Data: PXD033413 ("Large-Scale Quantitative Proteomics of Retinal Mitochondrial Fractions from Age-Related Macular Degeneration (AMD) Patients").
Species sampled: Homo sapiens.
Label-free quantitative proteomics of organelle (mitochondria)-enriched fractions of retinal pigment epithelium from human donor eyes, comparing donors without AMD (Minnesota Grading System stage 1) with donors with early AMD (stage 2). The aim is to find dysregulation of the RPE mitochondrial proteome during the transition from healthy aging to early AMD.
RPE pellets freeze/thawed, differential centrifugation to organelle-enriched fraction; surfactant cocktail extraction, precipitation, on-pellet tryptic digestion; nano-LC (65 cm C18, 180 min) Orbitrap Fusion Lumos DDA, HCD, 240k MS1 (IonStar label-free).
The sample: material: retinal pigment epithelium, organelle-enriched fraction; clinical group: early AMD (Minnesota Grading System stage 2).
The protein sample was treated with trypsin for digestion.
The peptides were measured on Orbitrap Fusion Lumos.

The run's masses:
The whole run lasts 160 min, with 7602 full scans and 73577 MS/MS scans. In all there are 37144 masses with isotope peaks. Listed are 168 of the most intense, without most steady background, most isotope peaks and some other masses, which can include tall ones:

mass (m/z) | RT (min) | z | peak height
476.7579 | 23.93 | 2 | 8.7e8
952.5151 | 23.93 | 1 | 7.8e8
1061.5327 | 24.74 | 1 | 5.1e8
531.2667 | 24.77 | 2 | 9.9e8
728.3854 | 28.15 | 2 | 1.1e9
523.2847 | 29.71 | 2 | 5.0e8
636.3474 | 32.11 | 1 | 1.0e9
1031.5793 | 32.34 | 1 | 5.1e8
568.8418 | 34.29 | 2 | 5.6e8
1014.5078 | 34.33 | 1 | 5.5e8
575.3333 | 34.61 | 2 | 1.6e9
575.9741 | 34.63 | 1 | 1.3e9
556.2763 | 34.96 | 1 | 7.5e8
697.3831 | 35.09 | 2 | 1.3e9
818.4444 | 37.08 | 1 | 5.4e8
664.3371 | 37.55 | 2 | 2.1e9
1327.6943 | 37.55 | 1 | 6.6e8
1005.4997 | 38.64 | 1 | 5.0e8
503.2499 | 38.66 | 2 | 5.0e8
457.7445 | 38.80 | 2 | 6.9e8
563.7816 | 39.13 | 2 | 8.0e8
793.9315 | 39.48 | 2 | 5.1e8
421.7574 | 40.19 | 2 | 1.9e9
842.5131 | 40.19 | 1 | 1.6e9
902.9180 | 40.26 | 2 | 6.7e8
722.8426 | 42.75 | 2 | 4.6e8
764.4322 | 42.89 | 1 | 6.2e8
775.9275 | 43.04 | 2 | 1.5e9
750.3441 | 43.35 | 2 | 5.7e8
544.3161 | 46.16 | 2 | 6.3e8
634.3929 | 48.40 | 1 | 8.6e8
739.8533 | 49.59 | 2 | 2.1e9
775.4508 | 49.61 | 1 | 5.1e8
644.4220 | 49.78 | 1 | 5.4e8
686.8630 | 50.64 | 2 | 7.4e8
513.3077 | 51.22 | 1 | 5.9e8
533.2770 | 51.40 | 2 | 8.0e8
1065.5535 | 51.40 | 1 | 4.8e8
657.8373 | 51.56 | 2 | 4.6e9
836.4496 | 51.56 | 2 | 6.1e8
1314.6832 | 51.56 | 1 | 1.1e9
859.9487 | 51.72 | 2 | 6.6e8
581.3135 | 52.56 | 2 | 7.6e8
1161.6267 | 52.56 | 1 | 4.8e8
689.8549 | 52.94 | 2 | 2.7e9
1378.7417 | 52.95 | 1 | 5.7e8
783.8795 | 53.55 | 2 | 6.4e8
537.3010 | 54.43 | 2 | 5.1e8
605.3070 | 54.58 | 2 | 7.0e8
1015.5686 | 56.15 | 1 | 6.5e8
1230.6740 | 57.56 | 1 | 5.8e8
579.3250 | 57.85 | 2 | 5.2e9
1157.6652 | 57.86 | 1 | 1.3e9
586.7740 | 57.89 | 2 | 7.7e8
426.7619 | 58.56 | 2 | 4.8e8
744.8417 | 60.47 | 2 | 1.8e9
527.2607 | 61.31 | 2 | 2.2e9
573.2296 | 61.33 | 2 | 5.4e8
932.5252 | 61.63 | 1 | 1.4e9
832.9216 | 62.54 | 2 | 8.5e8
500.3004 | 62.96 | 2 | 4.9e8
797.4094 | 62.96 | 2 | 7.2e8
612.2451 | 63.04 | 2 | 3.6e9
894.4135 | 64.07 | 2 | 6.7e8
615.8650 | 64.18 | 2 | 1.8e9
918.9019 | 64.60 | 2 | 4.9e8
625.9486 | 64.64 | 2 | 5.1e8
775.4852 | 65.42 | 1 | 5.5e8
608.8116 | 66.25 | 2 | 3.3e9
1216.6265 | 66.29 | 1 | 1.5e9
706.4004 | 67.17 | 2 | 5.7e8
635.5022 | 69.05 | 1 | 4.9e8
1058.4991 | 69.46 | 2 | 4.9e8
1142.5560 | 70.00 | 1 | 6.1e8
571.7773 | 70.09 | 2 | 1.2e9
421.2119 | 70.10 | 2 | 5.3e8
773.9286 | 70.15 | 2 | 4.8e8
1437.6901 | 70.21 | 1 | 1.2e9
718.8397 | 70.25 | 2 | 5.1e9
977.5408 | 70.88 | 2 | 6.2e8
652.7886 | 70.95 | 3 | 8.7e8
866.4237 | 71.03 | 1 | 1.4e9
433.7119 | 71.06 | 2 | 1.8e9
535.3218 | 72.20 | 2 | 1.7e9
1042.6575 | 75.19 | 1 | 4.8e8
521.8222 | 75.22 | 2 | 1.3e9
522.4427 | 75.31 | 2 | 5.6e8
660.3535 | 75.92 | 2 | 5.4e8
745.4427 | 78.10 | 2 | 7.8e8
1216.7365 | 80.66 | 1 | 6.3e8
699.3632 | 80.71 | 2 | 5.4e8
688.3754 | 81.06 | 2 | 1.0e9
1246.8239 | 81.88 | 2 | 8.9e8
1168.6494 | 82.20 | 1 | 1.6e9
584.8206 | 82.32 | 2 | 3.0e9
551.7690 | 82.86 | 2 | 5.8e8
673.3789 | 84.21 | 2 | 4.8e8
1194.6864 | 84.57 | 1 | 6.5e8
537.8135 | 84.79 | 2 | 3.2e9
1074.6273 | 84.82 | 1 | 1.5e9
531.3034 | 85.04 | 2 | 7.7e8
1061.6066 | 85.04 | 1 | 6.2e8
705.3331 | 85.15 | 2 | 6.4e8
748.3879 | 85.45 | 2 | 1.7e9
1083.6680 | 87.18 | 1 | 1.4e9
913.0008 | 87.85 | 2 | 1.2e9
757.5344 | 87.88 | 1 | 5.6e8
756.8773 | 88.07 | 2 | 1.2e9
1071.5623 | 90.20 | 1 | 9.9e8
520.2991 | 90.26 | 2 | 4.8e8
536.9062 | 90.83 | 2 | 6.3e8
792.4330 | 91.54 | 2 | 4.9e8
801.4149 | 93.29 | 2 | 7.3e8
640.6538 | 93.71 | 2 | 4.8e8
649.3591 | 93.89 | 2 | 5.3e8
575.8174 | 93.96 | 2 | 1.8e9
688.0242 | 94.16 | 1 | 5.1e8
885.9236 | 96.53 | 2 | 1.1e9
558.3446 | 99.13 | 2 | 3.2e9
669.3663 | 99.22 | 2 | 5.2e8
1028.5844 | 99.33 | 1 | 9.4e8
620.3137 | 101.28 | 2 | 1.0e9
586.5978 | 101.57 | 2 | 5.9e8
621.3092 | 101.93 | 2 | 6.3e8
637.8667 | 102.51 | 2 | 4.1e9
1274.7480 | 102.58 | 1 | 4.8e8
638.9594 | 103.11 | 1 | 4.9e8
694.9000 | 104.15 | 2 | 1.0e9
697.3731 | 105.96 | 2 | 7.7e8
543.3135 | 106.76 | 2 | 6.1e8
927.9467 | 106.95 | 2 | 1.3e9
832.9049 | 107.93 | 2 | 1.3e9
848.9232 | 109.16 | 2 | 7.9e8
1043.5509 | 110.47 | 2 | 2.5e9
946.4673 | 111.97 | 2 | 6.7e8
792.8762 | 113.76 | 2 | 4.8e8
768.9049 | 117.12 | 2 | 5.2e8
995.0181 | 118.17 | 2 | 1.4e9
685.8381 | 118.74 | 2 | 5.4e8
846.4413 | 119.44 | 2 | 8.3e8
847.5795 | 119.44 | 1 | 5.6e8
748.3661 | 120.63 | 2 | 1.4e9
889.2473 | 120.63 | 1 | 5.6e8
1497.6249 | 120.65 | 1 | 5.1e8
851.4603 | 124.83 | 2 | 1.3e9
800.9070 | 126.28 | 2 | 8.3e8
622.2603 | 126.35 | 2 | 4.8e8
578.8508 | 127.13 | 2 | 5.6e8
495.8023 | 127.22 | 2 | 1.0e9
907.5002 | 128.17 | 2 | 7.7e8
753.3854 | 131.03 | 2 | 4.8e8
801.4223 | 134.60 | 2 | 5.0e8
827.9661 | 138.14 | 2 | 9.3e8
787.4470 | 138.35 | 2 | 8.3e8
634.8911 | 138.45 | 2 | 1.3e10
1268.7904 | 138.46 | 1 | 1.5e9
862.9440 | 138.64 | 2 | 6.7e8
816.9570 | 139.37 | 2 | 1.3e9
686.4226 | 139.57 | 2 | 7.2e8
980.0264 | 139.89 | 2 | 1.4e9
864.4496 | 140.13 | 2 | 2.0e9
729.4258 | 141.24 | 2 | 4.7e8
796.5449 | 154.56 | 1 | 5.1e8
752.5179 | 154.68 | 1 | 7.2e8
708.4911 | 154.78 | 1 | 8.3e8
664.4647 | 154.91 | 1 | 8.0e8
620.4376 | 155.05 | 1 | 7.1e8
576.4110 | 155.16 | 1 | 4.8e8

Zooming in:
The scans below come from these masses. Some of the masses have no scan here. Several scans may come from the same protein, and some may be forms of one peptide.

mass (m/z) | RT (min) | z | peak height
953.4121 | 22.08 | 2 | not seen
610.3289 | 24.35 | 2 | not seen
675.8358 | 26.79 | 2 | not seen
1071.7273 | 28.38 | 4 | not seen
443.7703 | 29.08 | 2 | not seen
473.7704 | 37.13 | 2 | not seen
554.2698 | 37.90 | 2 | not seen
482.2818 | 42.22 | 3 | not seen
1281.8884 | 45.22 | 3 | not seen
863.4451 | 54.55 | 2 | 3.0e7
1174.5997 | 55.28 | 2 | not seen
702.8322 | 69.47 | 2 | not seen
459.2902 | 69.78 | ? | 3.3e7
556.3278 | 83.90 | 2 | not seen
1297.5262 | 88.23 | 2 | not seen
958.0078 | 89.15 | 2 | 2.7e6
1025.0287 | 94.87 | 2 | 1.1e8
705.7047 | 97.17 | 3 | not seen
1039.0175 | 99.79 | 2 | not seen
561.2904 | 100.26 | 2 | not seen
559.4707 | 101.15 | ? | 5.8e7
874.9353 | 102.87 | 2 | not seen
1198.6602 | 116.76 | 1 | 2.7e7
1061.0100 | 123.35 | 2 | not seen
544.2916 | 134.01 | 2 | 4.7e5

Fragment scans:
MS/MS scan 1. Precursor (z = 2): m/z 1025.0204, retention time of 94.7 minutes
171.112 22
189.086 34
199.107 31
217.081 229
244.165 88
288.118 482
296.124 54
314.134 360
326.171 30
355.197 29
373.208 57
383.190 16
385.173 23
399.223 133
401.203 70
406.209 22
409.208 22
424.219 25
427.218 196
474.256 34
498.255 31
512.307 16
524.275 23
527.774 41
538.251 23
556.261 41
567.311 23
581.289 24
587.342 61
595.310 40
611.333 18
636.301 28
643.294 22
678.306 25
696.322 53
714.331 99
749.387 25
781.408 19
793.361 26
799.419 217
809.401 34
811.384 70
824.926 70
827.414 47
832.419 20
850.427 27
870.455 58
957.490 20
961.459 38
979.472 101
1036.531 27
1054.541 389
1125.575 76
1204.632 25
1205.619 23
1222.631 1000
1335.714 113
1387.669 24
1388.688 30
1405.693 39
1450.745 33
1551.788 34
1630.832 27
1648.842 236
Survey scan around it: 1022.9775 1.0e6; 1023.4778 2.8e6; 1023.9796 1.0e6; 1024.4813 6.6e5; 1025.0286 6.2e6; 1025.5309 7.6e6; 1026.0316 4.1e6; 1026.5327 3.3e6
Fragment assignments:
244.165,y2 +PK
373.208,y3 +E
474.256,y4 +T
587.342,y5 +L
799.419,y7 +PD
870.455,y8 +A
957.490,y9 +S
1054.541,y10 +P
527.774,y10++
1125.575,y11 +A
1222.631,y12 +P
1335.714,y13 +L
1450.745,y14 +D
1551.788,y15 +T
1648.842,y16 +P
824.926,y16++
217.081,b2 +SE
288.118,b3 +A
401.203,b4 +L
498.255,b5 +P
714.331,b7 +TD
827.414,b8 +L
355.197,y3-H2O
781.408,y7-H2O
1036.531,y10-H2O
1630.832,y16-H2O
383.190,b4-H2O
581.289,b6-H2O
696.322,b7-H2O
809.401,b8-H2O
189.086,a2
171.112,internal PT-CO
199.107,internal PT
296.124,internal PTD-H2O
314.134,internal PTD
326.171,internal DLP
424.219,internal PAPSA
427.218,internal LPTD
556.261,internal PDLTE
595.310,internal PTDLPA
Peptide call: SEALPTDLPAPSAPDLTEPK, 0.99

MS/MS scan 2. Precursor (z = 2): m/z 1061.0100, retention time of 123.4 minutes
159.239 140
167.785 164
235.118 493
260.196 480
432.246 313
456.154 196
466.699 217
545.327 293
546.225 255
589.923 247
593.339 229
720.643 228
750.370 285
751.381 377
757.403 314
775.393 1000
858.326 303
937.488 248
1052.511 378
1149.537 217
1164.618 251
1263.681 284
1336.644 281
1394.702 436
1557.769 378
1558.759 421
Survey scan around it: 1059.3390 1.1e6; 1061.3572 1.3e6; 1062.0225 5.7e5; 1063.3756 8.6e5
Fragment assignments:
260.196,y2 +LK
432.246,y4 +GD
545.327,y5 +L
1164.618,y10
1263.681,y11 +V
1394.702,y12 +M
1557.769,y13 +Y
546.225,b5-H2O
1052.511,precursor-NH3++
1558.759,y13 M+1
Peptide call: EAEPHYMVLEYVDLGDLK, 0.90

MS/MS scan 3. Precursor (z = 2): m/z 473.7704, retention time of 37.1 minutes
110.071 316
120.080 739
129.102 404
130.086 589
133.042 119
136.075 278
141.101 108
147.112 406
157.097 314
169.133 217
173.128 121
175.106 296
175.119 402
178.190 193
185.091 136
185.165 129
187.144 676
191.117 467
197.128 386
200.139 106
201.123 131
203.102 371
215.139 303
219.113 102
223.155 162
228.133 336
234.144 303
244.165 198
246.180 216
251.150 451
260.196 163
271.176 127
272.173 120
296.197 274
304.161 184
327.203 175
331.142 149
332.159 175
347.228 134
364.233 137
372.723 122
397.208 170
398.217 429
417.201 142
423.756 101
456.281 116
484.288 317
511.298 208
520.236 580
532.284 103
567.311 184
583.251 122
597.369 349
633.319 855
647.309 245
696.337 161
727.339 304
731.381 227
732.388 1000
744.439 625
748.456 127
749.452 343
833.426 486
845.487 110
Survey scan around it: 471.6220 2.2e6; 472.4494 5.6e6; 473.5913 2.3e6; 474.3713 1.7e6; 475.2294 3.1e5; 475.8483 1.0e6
Fragment assignments:
147.112,y1 +K
234.144,y2 +S
347.228,y3 +I
484.288,y4 +H
597.369,y5 +L
744.439,y6 +F
372.723,y6++
845.487,y7 +T
203.102,b2 +TT
129.102,y1-H2O
130.086,y1-NH3
185.091,b2-H2O
332.159,b3-H2O
175.106,a2
364.233,internal LHI
398.217,internal FLH
511.298,internal FLHI
110.071,Imm-H
120.080,Imm-F
Peptide call: TTFLHISK, 0.99

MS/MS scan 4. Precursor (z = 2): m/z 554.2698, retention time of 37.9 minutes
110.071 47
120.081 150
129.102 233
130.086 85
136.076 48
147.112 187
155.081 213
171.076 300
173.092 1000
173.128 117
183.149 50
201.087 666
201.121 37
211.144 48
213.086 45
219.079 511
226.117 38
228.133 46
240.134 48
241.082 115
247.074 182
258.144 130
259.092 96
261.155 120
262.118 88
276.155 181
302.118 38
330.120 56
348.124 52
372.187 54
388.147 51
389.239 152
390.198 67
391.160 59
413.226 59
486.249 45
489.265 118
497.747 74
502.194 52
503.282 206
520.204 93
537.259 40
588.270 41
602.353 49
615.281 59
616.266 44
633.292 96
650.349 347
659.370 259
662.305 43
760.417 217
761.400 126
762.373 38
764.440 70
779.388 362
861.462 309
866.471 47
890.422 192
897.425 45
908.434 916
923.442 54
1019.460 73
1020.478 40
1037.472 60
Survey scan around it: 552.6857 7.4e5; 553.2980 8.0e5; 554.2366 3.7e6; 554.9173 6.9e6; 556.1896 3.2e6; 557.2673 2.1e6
Fragment assignments:
147.112,y1 +K
261.155,y2 +N
390.198,y3 +E
489.265,y4 +V
602.353,y5 +I
659.370,y6 +G
760.417,y7 +T
861.462,y8 +T
247.074,b2 +DM
348.124,b3 +T
129.102,y1-H2O
130.086,y1-NH3
372.187,y3-H2O
219.079,a2
Peptide call: DMTTGIVENK, 0.99
Probably co-isolated: AEEEFNIEK (2+, m/z 554.76): b2 201.087, y2 276.155, y3 389.239, y4 503.282, y5 650.349, y6 779.388, y7 908.434, y8 1037.472

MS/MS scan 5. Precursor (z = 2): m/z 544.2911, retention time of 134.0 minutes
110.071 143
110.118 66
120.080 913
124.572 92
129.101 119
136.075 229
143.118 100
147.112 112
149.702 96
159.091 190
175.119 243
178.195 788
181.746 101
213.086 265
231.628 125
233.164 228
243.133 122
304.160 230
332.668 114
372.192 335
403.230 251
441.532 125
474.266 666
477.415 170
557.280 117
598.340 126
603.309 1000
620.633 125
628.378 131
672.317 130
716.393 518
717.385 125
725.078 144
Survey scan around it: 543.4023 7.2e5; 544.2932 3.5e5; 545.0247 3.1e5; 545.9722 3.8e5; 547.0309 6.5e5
Fragment assignments:
175.119,y1 +R
304.160,y2 +E
403.230,y3 +V
474.266,y4 +A
603.309,y5 +E
716.393,y6 +L
372.192,b3 +(-17.03)-QLF
243.133,internal LE
120.080,Imm-F
Peptide call: (-17.03)-QLFLEAVER, 0.99

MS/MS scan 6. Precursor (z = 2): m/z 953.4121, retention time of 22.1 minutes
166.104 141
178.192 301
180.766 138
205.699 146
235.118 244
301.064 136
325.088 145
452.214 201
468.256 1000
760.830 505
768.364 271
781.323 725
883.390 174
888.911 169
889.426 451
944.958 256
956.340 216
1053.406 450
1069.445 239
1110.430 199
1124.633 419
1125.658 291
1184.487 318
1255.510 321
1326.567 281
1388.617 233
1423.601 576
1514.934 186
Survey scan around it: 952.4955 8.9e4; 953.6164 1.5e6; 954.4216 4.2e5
Fragment assignments:
468.256,y4
768.364,y7 +GQD
883.390,y8 +D
1069.445,y10 +GE
1184.487,y11 +D
1255.510,y12 +A
1326.567,y13 +A
1423.601,y14 +P
760.830,y15++ +P
235.118,internal PH
452.214,internal PPAAD
Peptide call: AAADGPPAADGEDGQDPHSK, 0.90

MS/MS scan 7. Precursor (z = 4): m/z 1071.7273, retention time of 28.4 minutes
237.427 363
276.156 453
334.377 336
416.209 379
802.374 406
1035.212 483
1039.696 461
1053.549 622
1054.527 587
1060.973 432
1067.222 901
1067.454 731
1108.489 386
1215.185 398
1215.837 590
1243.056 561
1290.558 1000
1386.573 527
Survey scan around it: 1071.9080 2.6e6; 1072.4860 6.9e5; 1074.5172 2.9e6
Fragment assignments: nothing assigned
Peptide call: unknown

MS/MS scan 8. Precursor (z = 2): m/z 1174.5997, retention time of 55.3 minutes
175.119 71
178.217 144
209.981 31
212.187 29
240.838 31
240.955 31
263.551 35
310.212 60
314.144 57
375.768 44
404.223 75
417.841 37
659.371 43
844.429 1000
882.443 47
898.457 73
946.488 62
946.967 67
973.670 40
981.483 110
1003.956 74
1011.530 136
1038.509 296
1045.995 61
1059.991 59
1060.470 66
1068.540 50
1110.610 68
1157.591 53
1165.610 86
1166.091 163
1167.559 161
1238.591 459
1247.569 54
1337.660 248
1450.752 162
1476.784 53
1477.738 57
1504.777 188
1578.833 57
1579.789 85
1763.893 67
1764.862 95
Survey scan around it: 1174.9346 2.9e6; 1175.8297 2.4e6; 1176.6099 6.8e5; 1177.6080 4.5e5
Fragment assignments:
175.119,y1 +R
404.223,y4 +ASA
844.429,y9
981.483,y10 +H
1038.509,y11 +G
1167.559,y12 +E
1238.591,y13 +A
1337.660,y14 +V
1450.752,y15 +L
1763.893,y18 +GQQ
882.443,y18++
946.488,y19++ +Q
898.457,b8
1011.530,b9 +L
1110.610,b10 +V
1504.777,b14
310.212,b3-H2O
1476.784,a14
1165.610,precursor-H2O++
1166.091,precursor-NH3++
314.144,internal QGQ
Peptide call: LTLEQGQQLVAEGHPGASQASAR, 0.99

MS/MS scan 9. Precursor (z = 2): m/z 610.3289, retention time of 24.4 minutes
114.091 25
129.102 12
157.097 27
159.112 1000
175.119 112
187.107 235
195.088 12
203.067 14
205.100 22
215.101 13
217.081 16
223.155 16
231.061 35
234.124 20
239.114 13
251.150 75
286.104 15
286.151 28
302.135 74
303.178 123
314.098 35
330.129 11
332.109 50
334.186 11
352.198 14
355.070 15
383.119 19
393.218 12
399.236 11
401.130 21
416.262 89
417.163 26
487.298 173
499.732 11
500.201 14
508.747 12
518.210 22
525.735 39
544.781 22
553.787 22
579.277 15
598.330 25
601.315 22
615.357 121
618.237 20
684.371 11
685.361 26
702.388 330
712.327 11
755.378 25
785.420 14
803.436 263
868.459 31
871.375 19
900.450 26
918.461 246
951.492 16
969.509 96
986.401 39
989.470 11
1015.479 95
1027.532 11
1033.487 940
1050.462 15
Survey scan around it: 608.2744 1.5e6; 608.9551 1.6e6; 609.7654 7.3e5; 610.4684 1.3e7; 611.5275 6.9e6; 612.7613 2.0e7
Fragment assignments:
175.119,y1 +R
303.178,y2 +Q
755.378,y6
868.459,y7 +L
969.509,y8 +T
553.787,y9++ +H
251.150,b2 +LH
352.198,b3 +T
286.151,y2-NH3
951.492,y8-H2O
544.781,y9-H2O++
334.186,b3-H2O
1027.532,b9-H2O
223.155,a2
Peptide call: LHTLSVEHQR, 0.90
Probably co-isolated: SVDDTSQAIQR (2+, m/z 610.30): b2 187.107, b3 302.135, y3 416.262, b4 417.163, y4 487.298, b5 518.210, y5 615.357, y6 702.388, y7 803.436, y8 918.461, y9 1033.487

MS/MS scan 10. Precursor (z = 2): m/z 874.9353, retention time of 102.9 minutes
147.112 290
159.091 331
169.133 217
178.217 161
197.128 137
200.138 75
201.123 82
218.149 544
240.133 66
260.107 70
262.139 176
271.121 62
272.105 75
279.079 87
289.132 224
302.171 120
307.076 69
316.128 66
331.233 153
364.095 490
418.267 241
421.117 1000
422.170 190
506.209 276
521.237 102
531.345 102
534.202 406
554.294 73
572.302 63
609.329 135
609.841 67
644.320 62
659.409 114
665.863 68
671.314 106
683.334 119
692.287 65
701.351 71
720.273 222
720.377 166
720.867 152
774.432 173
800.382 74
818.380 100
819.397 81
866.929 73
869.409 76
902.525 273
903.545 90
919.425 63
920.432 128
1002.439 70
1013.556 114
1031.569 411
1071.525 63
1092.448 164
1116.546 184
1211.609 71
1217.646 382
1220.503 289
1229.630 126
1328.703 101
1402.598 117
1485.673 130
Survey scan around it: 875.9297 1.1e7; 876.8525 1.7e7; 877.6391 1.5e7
Fragment assignments:
262.139,y2 +KD
422.170,y3 +C(+57.02)
521.237,y4 +V
671.314,b6
818.380,b7 +F
919.425,b8 +T
Peptide call: EGISFHFTPVLVC(+57.02)KD, 0.80

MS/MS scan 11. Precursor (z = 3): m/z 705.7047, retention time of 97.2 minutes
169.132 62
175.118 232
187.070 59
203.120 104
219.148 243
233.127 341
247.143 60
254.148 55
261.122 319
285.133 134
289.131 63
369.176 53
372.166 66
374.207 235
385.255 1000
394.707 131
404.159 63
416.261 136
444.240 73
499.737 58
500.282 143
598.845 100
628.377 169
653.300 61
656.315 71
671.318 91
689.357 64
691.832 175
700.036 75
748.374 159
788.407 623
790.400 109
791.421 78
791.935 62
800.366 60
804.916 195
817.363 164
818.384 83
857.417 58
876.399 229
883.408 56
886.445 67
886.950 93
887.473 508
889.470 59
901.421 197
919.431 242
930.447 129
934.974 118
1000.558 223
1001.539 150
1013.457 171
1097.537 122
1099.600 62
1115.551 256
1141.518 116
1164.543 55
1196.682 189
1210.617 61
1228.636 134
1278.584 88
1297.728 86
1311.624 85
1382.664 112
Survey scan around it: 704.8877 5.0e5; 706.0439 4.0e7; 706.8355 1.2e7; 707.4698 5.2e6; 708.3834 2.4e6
Fragment assignments:
175.118,y1 +R
385.255,y3 +PI
500.282,y4 +D
628.377,y5 +K
788.407,y6 +C(+57.02)
394.707,y6++
887.473,y7 +V
444.240,y7++
1000.558,y8 +L
1196.682,y10 +PV
598.845,y10++
1297.728,y11 +T
187.070,b2 +EG
671.318,b6
818.384,b7 +F
919.431,b8 +T
1115.551,b10 +PV
1228.636,b11 +L
369.176,b4-H2O
653.300,b6-H2O
800.366,b7-H2O
901.421,b8-H2O
499.737,b9-H2O++
1097.537,b10-H2O
1210.617,b11-H2O
857.417,b15-NH3++
700.036,precursor-NH3+++
285.133,internal FH
289.131,internal C(+57.02)K
372.166,internal SFH
404.159,internal C(+57.02)KD
Peptide call: EGISFHFTPVLVC(+57.02)KDPIR, 0.99

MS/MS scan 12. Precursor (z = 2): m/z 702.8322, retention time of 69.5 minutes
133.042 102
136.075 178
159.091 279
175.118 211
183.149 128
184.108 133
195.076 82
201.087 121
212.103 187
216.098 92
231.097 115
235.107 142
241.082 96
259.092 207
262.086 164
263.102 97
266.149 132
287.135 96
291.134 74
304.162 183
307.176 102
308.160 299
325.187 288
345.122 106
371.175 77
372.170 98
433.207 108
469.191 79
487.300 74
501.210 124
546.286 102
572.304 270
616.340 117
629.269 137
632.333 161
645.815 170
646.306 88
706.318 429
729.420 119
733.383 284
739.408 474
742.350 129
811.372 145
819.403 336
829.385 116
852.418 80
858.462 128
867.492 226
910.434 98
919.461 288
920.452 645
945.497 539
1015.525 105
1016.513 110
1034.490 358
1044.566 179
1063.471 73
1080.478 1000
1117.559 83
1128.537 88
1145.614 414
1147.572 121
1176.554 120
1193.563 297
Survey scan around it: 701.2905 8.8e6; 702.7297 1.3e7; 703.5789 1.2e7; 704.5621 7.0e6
Fragment assignments:
175.118,y1 +R
304.162,y2 +E
433.207,y3 +E
546.286,y4 +L
706.318,y5 +C(+57.02)
819.403,y6 +L
920.452,y7 +T
1080.478,y8 +C(+57.02)
1193.563,y9 +L
645.815,y10++ +P
212.103,b2 +NP
325.187,b3 +L
287.135,y2-NH3
195.076,b2-NH3
307.176,b3-H2O
308.160,b3-NH3
184.108,a2
371.175,internal PLC(+57.02)
133.042,Imm-C(cam)
Peptide call: NPLC(+57.02)TLC(+57.02)LEER, 0.99

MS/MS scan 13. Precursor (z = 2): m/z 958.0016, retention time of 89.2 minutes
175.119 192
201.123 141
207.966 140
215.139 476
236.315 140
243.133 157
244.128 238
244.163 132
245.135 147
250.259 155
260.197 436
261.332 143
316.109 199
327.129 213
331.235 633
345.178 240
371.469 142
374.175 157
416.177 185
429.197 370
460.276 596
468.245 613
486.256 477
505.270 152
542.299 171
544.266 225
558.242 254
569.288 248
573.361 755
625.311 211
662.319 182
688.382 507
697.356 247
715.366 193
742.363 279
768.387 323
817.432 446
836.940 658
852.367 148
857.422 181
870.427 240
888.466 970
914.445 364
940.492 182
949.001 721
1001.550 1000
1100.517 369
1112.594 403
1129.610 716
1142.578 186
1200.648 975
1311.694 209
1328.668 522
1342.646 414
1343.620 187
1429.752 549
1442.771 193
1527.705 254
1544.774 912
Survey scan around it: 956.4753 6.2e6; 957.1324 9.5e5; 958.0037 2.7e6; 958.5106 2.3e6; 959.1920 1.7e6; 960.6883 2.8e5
Fragment assignments:
260.197,y2 +LK
331.235,y3 +A
460.276,y4 +E
573.361,y5 +I
688.382,y6 +D
817.432,y7 +E
888.466,y8 +A
1001.550,y9 +L
1129.610,y10 +Q
1200.648,y11 +A
1429.752,y13 +TQ
1544.774,y14 +D
836.940,y15++ +K
243.133,b2 +EI
486.256,b4 +KD
715.366,b6 +TQ
1342.646,b12
468.245,b4-H2O
569.288,b5-H2O
697.356,b6-H2O
768.387,b7-H2O
505.270,b9-H2O++
215.139,a2
949.001,precursor-H2O++
244.128,internal KD
345.178,internal KDT
416.177,internal DTQA
429.197,internal LAED
Peptide call: EIKDTQAQLAEDIEALK, 0.99

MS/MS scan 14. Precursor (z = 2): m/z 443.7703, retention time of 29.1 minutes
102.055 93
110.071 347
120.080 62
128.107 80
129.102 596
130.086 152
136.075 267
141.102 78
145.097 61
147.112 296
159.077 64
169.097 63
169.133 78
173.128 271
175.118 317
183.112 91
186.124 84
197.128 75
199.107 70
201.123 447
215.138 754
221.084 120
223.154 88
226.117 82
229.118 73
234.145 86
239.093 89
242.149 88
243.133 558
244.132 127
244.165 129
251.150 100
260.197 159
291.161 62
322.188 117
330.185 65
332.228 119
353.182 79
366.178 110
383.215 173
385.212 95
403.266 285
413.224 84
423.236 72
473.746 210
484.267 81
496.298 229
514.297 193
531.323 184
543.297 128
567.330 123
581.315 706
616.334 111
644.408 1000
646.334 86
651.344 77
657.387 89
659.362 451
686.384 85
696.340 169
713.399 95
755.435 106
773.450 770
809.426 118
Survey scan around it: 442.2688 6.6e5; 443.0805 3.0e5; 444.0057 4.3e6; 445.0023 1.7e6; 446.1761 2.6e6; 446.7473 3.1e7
Fragment assignments:
147.112,y1 +K
332.228,y3 +GK
403.266,y4 +A
531.323,y5 +Q
644.408,y6 +L
773.450,y7 +E
243.133,b2 +IE
129.102,y1-H2O
130.086,y1-NH3
514.297,y5-NH3
755.435,y7-H2O
215.138,a2
102.055,Imm-E
Peptide call: IELQAGKK, 0.99

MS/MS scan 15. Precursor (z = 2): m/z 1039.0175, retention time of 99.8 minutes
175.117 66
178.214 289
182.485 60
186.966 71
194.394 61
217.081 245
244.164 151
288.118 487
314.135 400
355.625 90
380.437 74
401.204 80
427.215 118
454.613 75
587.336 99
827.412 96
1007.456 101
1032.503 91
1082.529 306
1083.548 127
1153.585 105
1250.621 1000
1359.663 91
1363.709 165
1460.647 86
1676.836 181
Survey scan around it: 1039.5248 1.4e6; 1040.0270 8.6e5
Fragment assignments:
244.164,y2 +PK
587.336,y5 +LTE
1082.529,y10
1153.585,y11 +A
1250.621,y12 +P
1363.709,y13 +L
1676.836,y16 +PTD
217.081,b2 +SE
288.118,b3 +A
401.204,b4 +L
827.412,b8
314.135,internal PTD
427.215,internal LPTD
Peptide call: SEALPTDLPAPS(+27.99)APDLTEPK, 0.35

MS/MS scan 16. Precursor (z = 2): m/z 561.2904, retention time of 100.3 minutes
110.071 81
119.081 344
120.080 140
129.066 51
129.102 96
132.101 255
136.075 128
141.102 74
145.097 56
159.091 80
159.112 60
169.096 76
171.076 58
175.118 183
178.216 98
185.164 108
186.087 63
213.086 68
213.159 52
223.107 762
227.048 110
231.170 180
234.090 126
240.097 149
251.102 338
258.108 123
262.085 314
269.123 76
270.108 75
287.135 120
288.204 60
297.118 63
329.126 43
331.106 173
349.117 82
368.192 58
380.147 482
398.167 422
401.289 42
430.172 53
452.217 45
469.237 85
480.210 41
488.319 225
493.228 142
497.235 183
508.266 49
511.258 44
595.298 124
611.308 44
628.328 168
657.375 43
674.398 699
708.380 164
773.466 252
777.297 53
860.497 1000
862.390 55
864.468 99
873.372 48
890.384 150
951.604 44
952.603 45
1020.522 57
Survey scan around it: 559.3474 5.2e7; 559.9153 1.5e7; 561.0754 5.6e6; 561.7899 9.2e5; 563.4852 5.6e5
Fragment assignments:
175.118,y1 +R
288.204,y2 +L
401.289,y3 +L
488.319,y4 +S
674.398,y5 +W
773.466,y6 +V
860.497,y7 +S
1020.522,y8 +C(+57.02)
262.085,b2 +TC(+57.02)
349.117,b3 +S
657.375,y5-NH3
331.106,b3-H2O
430.172,b4-H2O
234.090,a2
159.091,Imm-W
Peptide call: TC(+57.02)SVWSLLR, 0.99

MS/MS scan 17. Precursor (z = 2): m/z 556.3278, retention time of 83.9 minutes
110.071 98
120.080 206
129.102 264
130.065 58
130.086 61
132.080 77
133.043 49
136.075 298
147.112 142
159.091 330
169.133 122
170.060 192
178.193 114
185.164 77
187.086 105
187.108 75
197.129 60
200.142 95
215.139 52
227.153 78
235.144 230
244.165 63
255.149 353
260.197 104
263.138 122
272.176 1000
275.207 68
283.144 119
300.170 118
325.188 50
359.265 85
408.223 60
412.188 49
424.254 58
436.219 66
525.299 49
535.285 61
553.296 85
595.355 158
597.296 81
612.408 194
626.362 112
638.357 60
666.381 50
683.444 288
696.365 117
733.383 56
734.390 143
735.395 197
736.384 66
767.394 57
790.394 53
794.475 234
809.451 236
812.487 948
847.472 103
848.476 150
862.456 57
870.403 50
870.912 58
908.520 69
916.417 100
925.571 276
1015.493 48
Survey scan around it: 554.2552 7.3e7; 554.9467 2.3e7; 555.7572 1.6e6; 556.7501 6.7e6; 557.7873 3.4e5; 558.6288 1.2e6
Fragment assignments:
147.112,y1 +K
260.197,y2 +L
359.265,y3 +V
612.408,y6 +GPV
683.444,y7 +A
812.487,y8 +E
925.571,y9 +I
300.170,b2 +WI
129.102,y1-H2O
130.086,y1-NH3
794.475,y8-H2O
272.176,a2
169.133,internal PV-CO
197.129,internal PV
325.188,internal AGPV
159.091,Imm-W
Peptide call: WIEAGPVVLK, 0.99

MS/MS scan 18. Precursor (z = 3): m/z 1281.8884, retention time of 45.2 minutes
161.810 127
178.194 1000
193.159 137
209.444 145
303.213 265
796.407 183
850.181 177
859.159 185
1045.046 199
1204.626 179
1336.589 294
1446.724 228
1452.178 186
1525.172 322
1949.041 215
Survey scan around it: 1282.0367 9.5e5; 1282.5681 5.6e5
Fragment assignments:
303.213,y2 +KR
796.407,y7
1446.724,y13
1452.178,y26++
1336.589,y23-H2O++
Peptide call: YMGTESQGSAAAEPEDDSFHWTPHTSVEPGHSDKR, 0.60

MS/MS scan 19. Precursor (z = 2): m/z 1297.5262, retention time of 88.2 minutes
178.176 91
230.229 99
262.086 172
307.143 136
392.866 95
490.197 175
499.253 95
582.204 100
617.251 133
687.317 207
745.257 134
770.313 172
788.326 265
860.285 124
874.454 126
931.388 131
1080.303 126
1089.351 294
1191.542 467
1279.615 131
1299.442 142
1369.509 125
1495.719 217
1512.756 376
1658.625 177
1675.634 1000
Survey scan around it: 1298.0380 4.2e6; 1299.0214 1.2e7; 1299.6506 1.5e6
Fragment assignments:
307.143,y2 +C(+57.02)K
582.204,y4 +C(+57.02)D
745.257,y5 +Y
860.285,y6 +D
1089.351,y8 +ND
1675.634,y13
262.086,b2 +TC(+57.02)
490.197,b4 +LD
1299.442,y10-NH3
1658.625,y13-NH3
788.326,b8-H2O
Peptide call: TC(+57.02)LDGSATIPFDQVNDDYC(+57.02)DC(+57.02)K, 0.90

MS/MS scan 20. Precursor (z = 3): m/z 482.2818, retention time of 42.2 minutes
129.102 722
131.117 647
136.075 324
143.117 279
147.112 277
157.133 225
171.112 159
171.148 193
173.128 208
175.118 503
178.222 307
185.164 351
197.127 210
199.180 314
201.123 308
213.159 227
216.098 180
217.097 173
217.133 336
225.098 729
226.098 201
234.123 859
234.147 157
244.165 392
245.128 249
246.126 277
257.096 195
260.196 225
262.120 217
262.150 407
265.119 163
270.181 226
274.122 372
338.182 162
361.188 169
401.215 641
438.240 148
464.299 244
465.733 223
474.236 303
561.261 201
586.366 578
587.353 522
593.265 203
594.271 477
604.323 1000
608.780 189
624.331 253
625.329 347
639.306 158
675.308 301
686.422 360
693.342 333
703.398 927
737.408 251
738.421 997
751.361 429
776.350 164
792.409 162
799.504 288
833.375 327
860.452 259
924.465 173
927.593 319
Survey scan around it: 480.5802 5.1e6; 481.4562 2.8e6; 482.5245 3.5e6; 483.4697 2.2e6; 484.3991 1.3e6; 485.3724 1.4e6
Fragment assignments:
147.112,y1 +K
244.165,y2 +P
587.353,y5 +SQK
686.422,y6 +V
799.504,y7 +L
927.593,y8 +K
464.299,y8++
586.366,y10++ +PF
274.122,b2 +LC(+57.02)
129.102,y1-H2O
246.126,a2
Peptide call: LC(+57.02)PFKLVSQKPK, 0.99

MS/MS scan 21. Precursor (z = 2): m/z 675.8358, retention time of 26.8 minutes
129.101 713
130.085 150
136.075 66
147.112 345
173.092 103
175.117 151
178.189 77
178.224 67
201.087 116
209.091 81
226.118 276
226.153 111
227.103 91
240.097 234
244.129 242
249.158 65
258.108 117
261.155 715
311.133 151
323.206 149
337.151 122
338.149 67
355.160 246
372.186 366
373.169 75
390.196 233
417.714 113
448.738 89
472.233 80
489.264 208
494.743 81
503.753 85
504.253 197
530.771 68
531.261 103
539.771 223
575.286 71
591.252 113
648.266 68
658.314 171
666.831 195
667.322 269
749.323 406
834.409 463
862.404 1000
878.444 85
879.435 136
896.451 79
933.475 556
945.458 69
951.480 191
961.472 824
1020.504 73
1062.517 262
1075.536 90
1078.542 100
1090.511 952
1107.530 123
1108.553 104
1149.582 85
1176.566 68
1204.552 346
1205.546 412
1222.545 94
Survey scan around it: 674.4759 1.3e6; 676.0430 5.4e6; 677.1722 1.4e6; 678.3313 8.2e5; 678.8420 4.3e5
Compared with scan 4, this peptide measures about 243.13 Da heavier. The peaks in common include scan 4's y1, y2, y3 and y4. Moved by the same mass: that scan's b3 to 591.252 (b5 here).
Fragment assignments:
147.112,y1 +K
261.155,y2 +N
390.196,y3 +E
489.264,y4 +V
1107.530,y10
591.252,b5
749.323,b7 +TG
862.404,b8 +I
961.472,b9 +V
1090.511,b10 +E
1204.552,b11 +N
129.101,y1-H2O
130.085,y1-NH3
244.129,y2-NH3
372.186,y3-H2O
373.169,y3-NH3
472.233,y4-NH3
834.409,a8
933.475,a9
1062.517,a10
1176.566,a11
666.831,precursor-H2O++
667.322,precursor-NH3++
1205.546,b11 M+1
Peptide call: SRDMTTGIVENK, 0.99

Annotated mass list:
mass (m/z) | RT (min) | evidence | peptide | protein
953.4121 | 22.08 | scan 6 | AAADGPPAADGEDGQDPHSK | TXNDC5
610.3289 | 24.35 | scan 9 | LHTLSVEHQR | MIA3
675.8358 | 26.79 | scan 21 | SRDMTTGIVENK | GNAZ
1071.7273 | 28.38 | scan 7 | unknown | -
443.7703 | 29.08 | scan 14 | IELQAGKK | PRKCSH
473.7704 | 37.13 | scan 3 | TTFLHISK | AGPAT2
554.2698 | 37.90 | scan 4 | DMTTGIVENK | GNAZ
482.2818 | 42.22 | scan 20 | LC(+57.02)PFKLVSQKPK | PRKCSH
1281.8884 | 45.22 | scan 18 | YMGTESQGSAAAEPEDDSFHWTPHTSVEPGHSDKR (uncertain) | MIA3, if the peptide is right
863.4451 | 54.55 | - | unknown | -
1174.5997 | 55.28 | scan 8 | LTLEQGQQLVAEGHPGASQASAR | SPTBN2
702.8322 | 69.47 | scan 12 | NPLC(+57.02)TLC(+57.02)LEER | PEX10
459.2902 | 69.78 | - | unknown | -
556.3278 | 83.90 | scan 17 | WIEAGPVVLK | PTK7
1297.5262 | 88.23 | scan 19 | TC(+57.02)LDGSATIPFDQVNDDYC(+57.02)DC(+57.02)K | PRKCSH
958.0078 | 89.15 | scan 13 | EIKDTQAQLAEDIEALK | TMCC3
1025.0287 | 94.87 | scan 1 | SEALPTDLPAPSAPDLTEPK | PRKCSH
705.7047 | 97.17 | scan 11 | EGISFHFTPVLVC(+57.02)KDPIR | ADPGK
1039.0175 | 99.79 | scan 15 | SEALPTDLPAPS(+27.99)APDLTEPK (only a guess) | PRKCSH, if the peptide is right
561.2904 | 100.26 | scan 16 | TC(+57.02)SVWSLLR | MTMR3
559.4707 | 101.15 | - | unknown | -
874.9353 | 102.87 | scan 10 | EGISFHFTPVLVC(+57.02)KD (uncertain) | ADPGK, if the peptide is right
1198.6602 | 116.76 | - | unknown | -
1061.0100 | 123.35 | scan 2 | EAEPHYMVLEYVDLGDLK | PTK7
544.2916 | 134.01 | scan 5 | (-17.03)-QLFLEAVER | TANGO2

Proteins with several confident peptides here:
- Scans 1, 14, 19 and 20: 4 peptides of Glucosidase 2 subunit beta (PRKCSH, P14314). These scans cover residues 38-59, 160-167, 282-301 and 427-438 of its 528 residues. Scan 15 may belong here too.
- Scans 2 and 17: 2 peptides of Inactive tyrosine-protein kinase 7 (PTK7, Q13308). These scans cover residues 123-132 and 867-884 of its 1070 residues.
- Scans 4 and 21: 2 peptides of Guanine nucleotide-binding protein G(z) subunit alpha (GNAZ, P19086). These scans cover residues 178-189 of its 355 residues.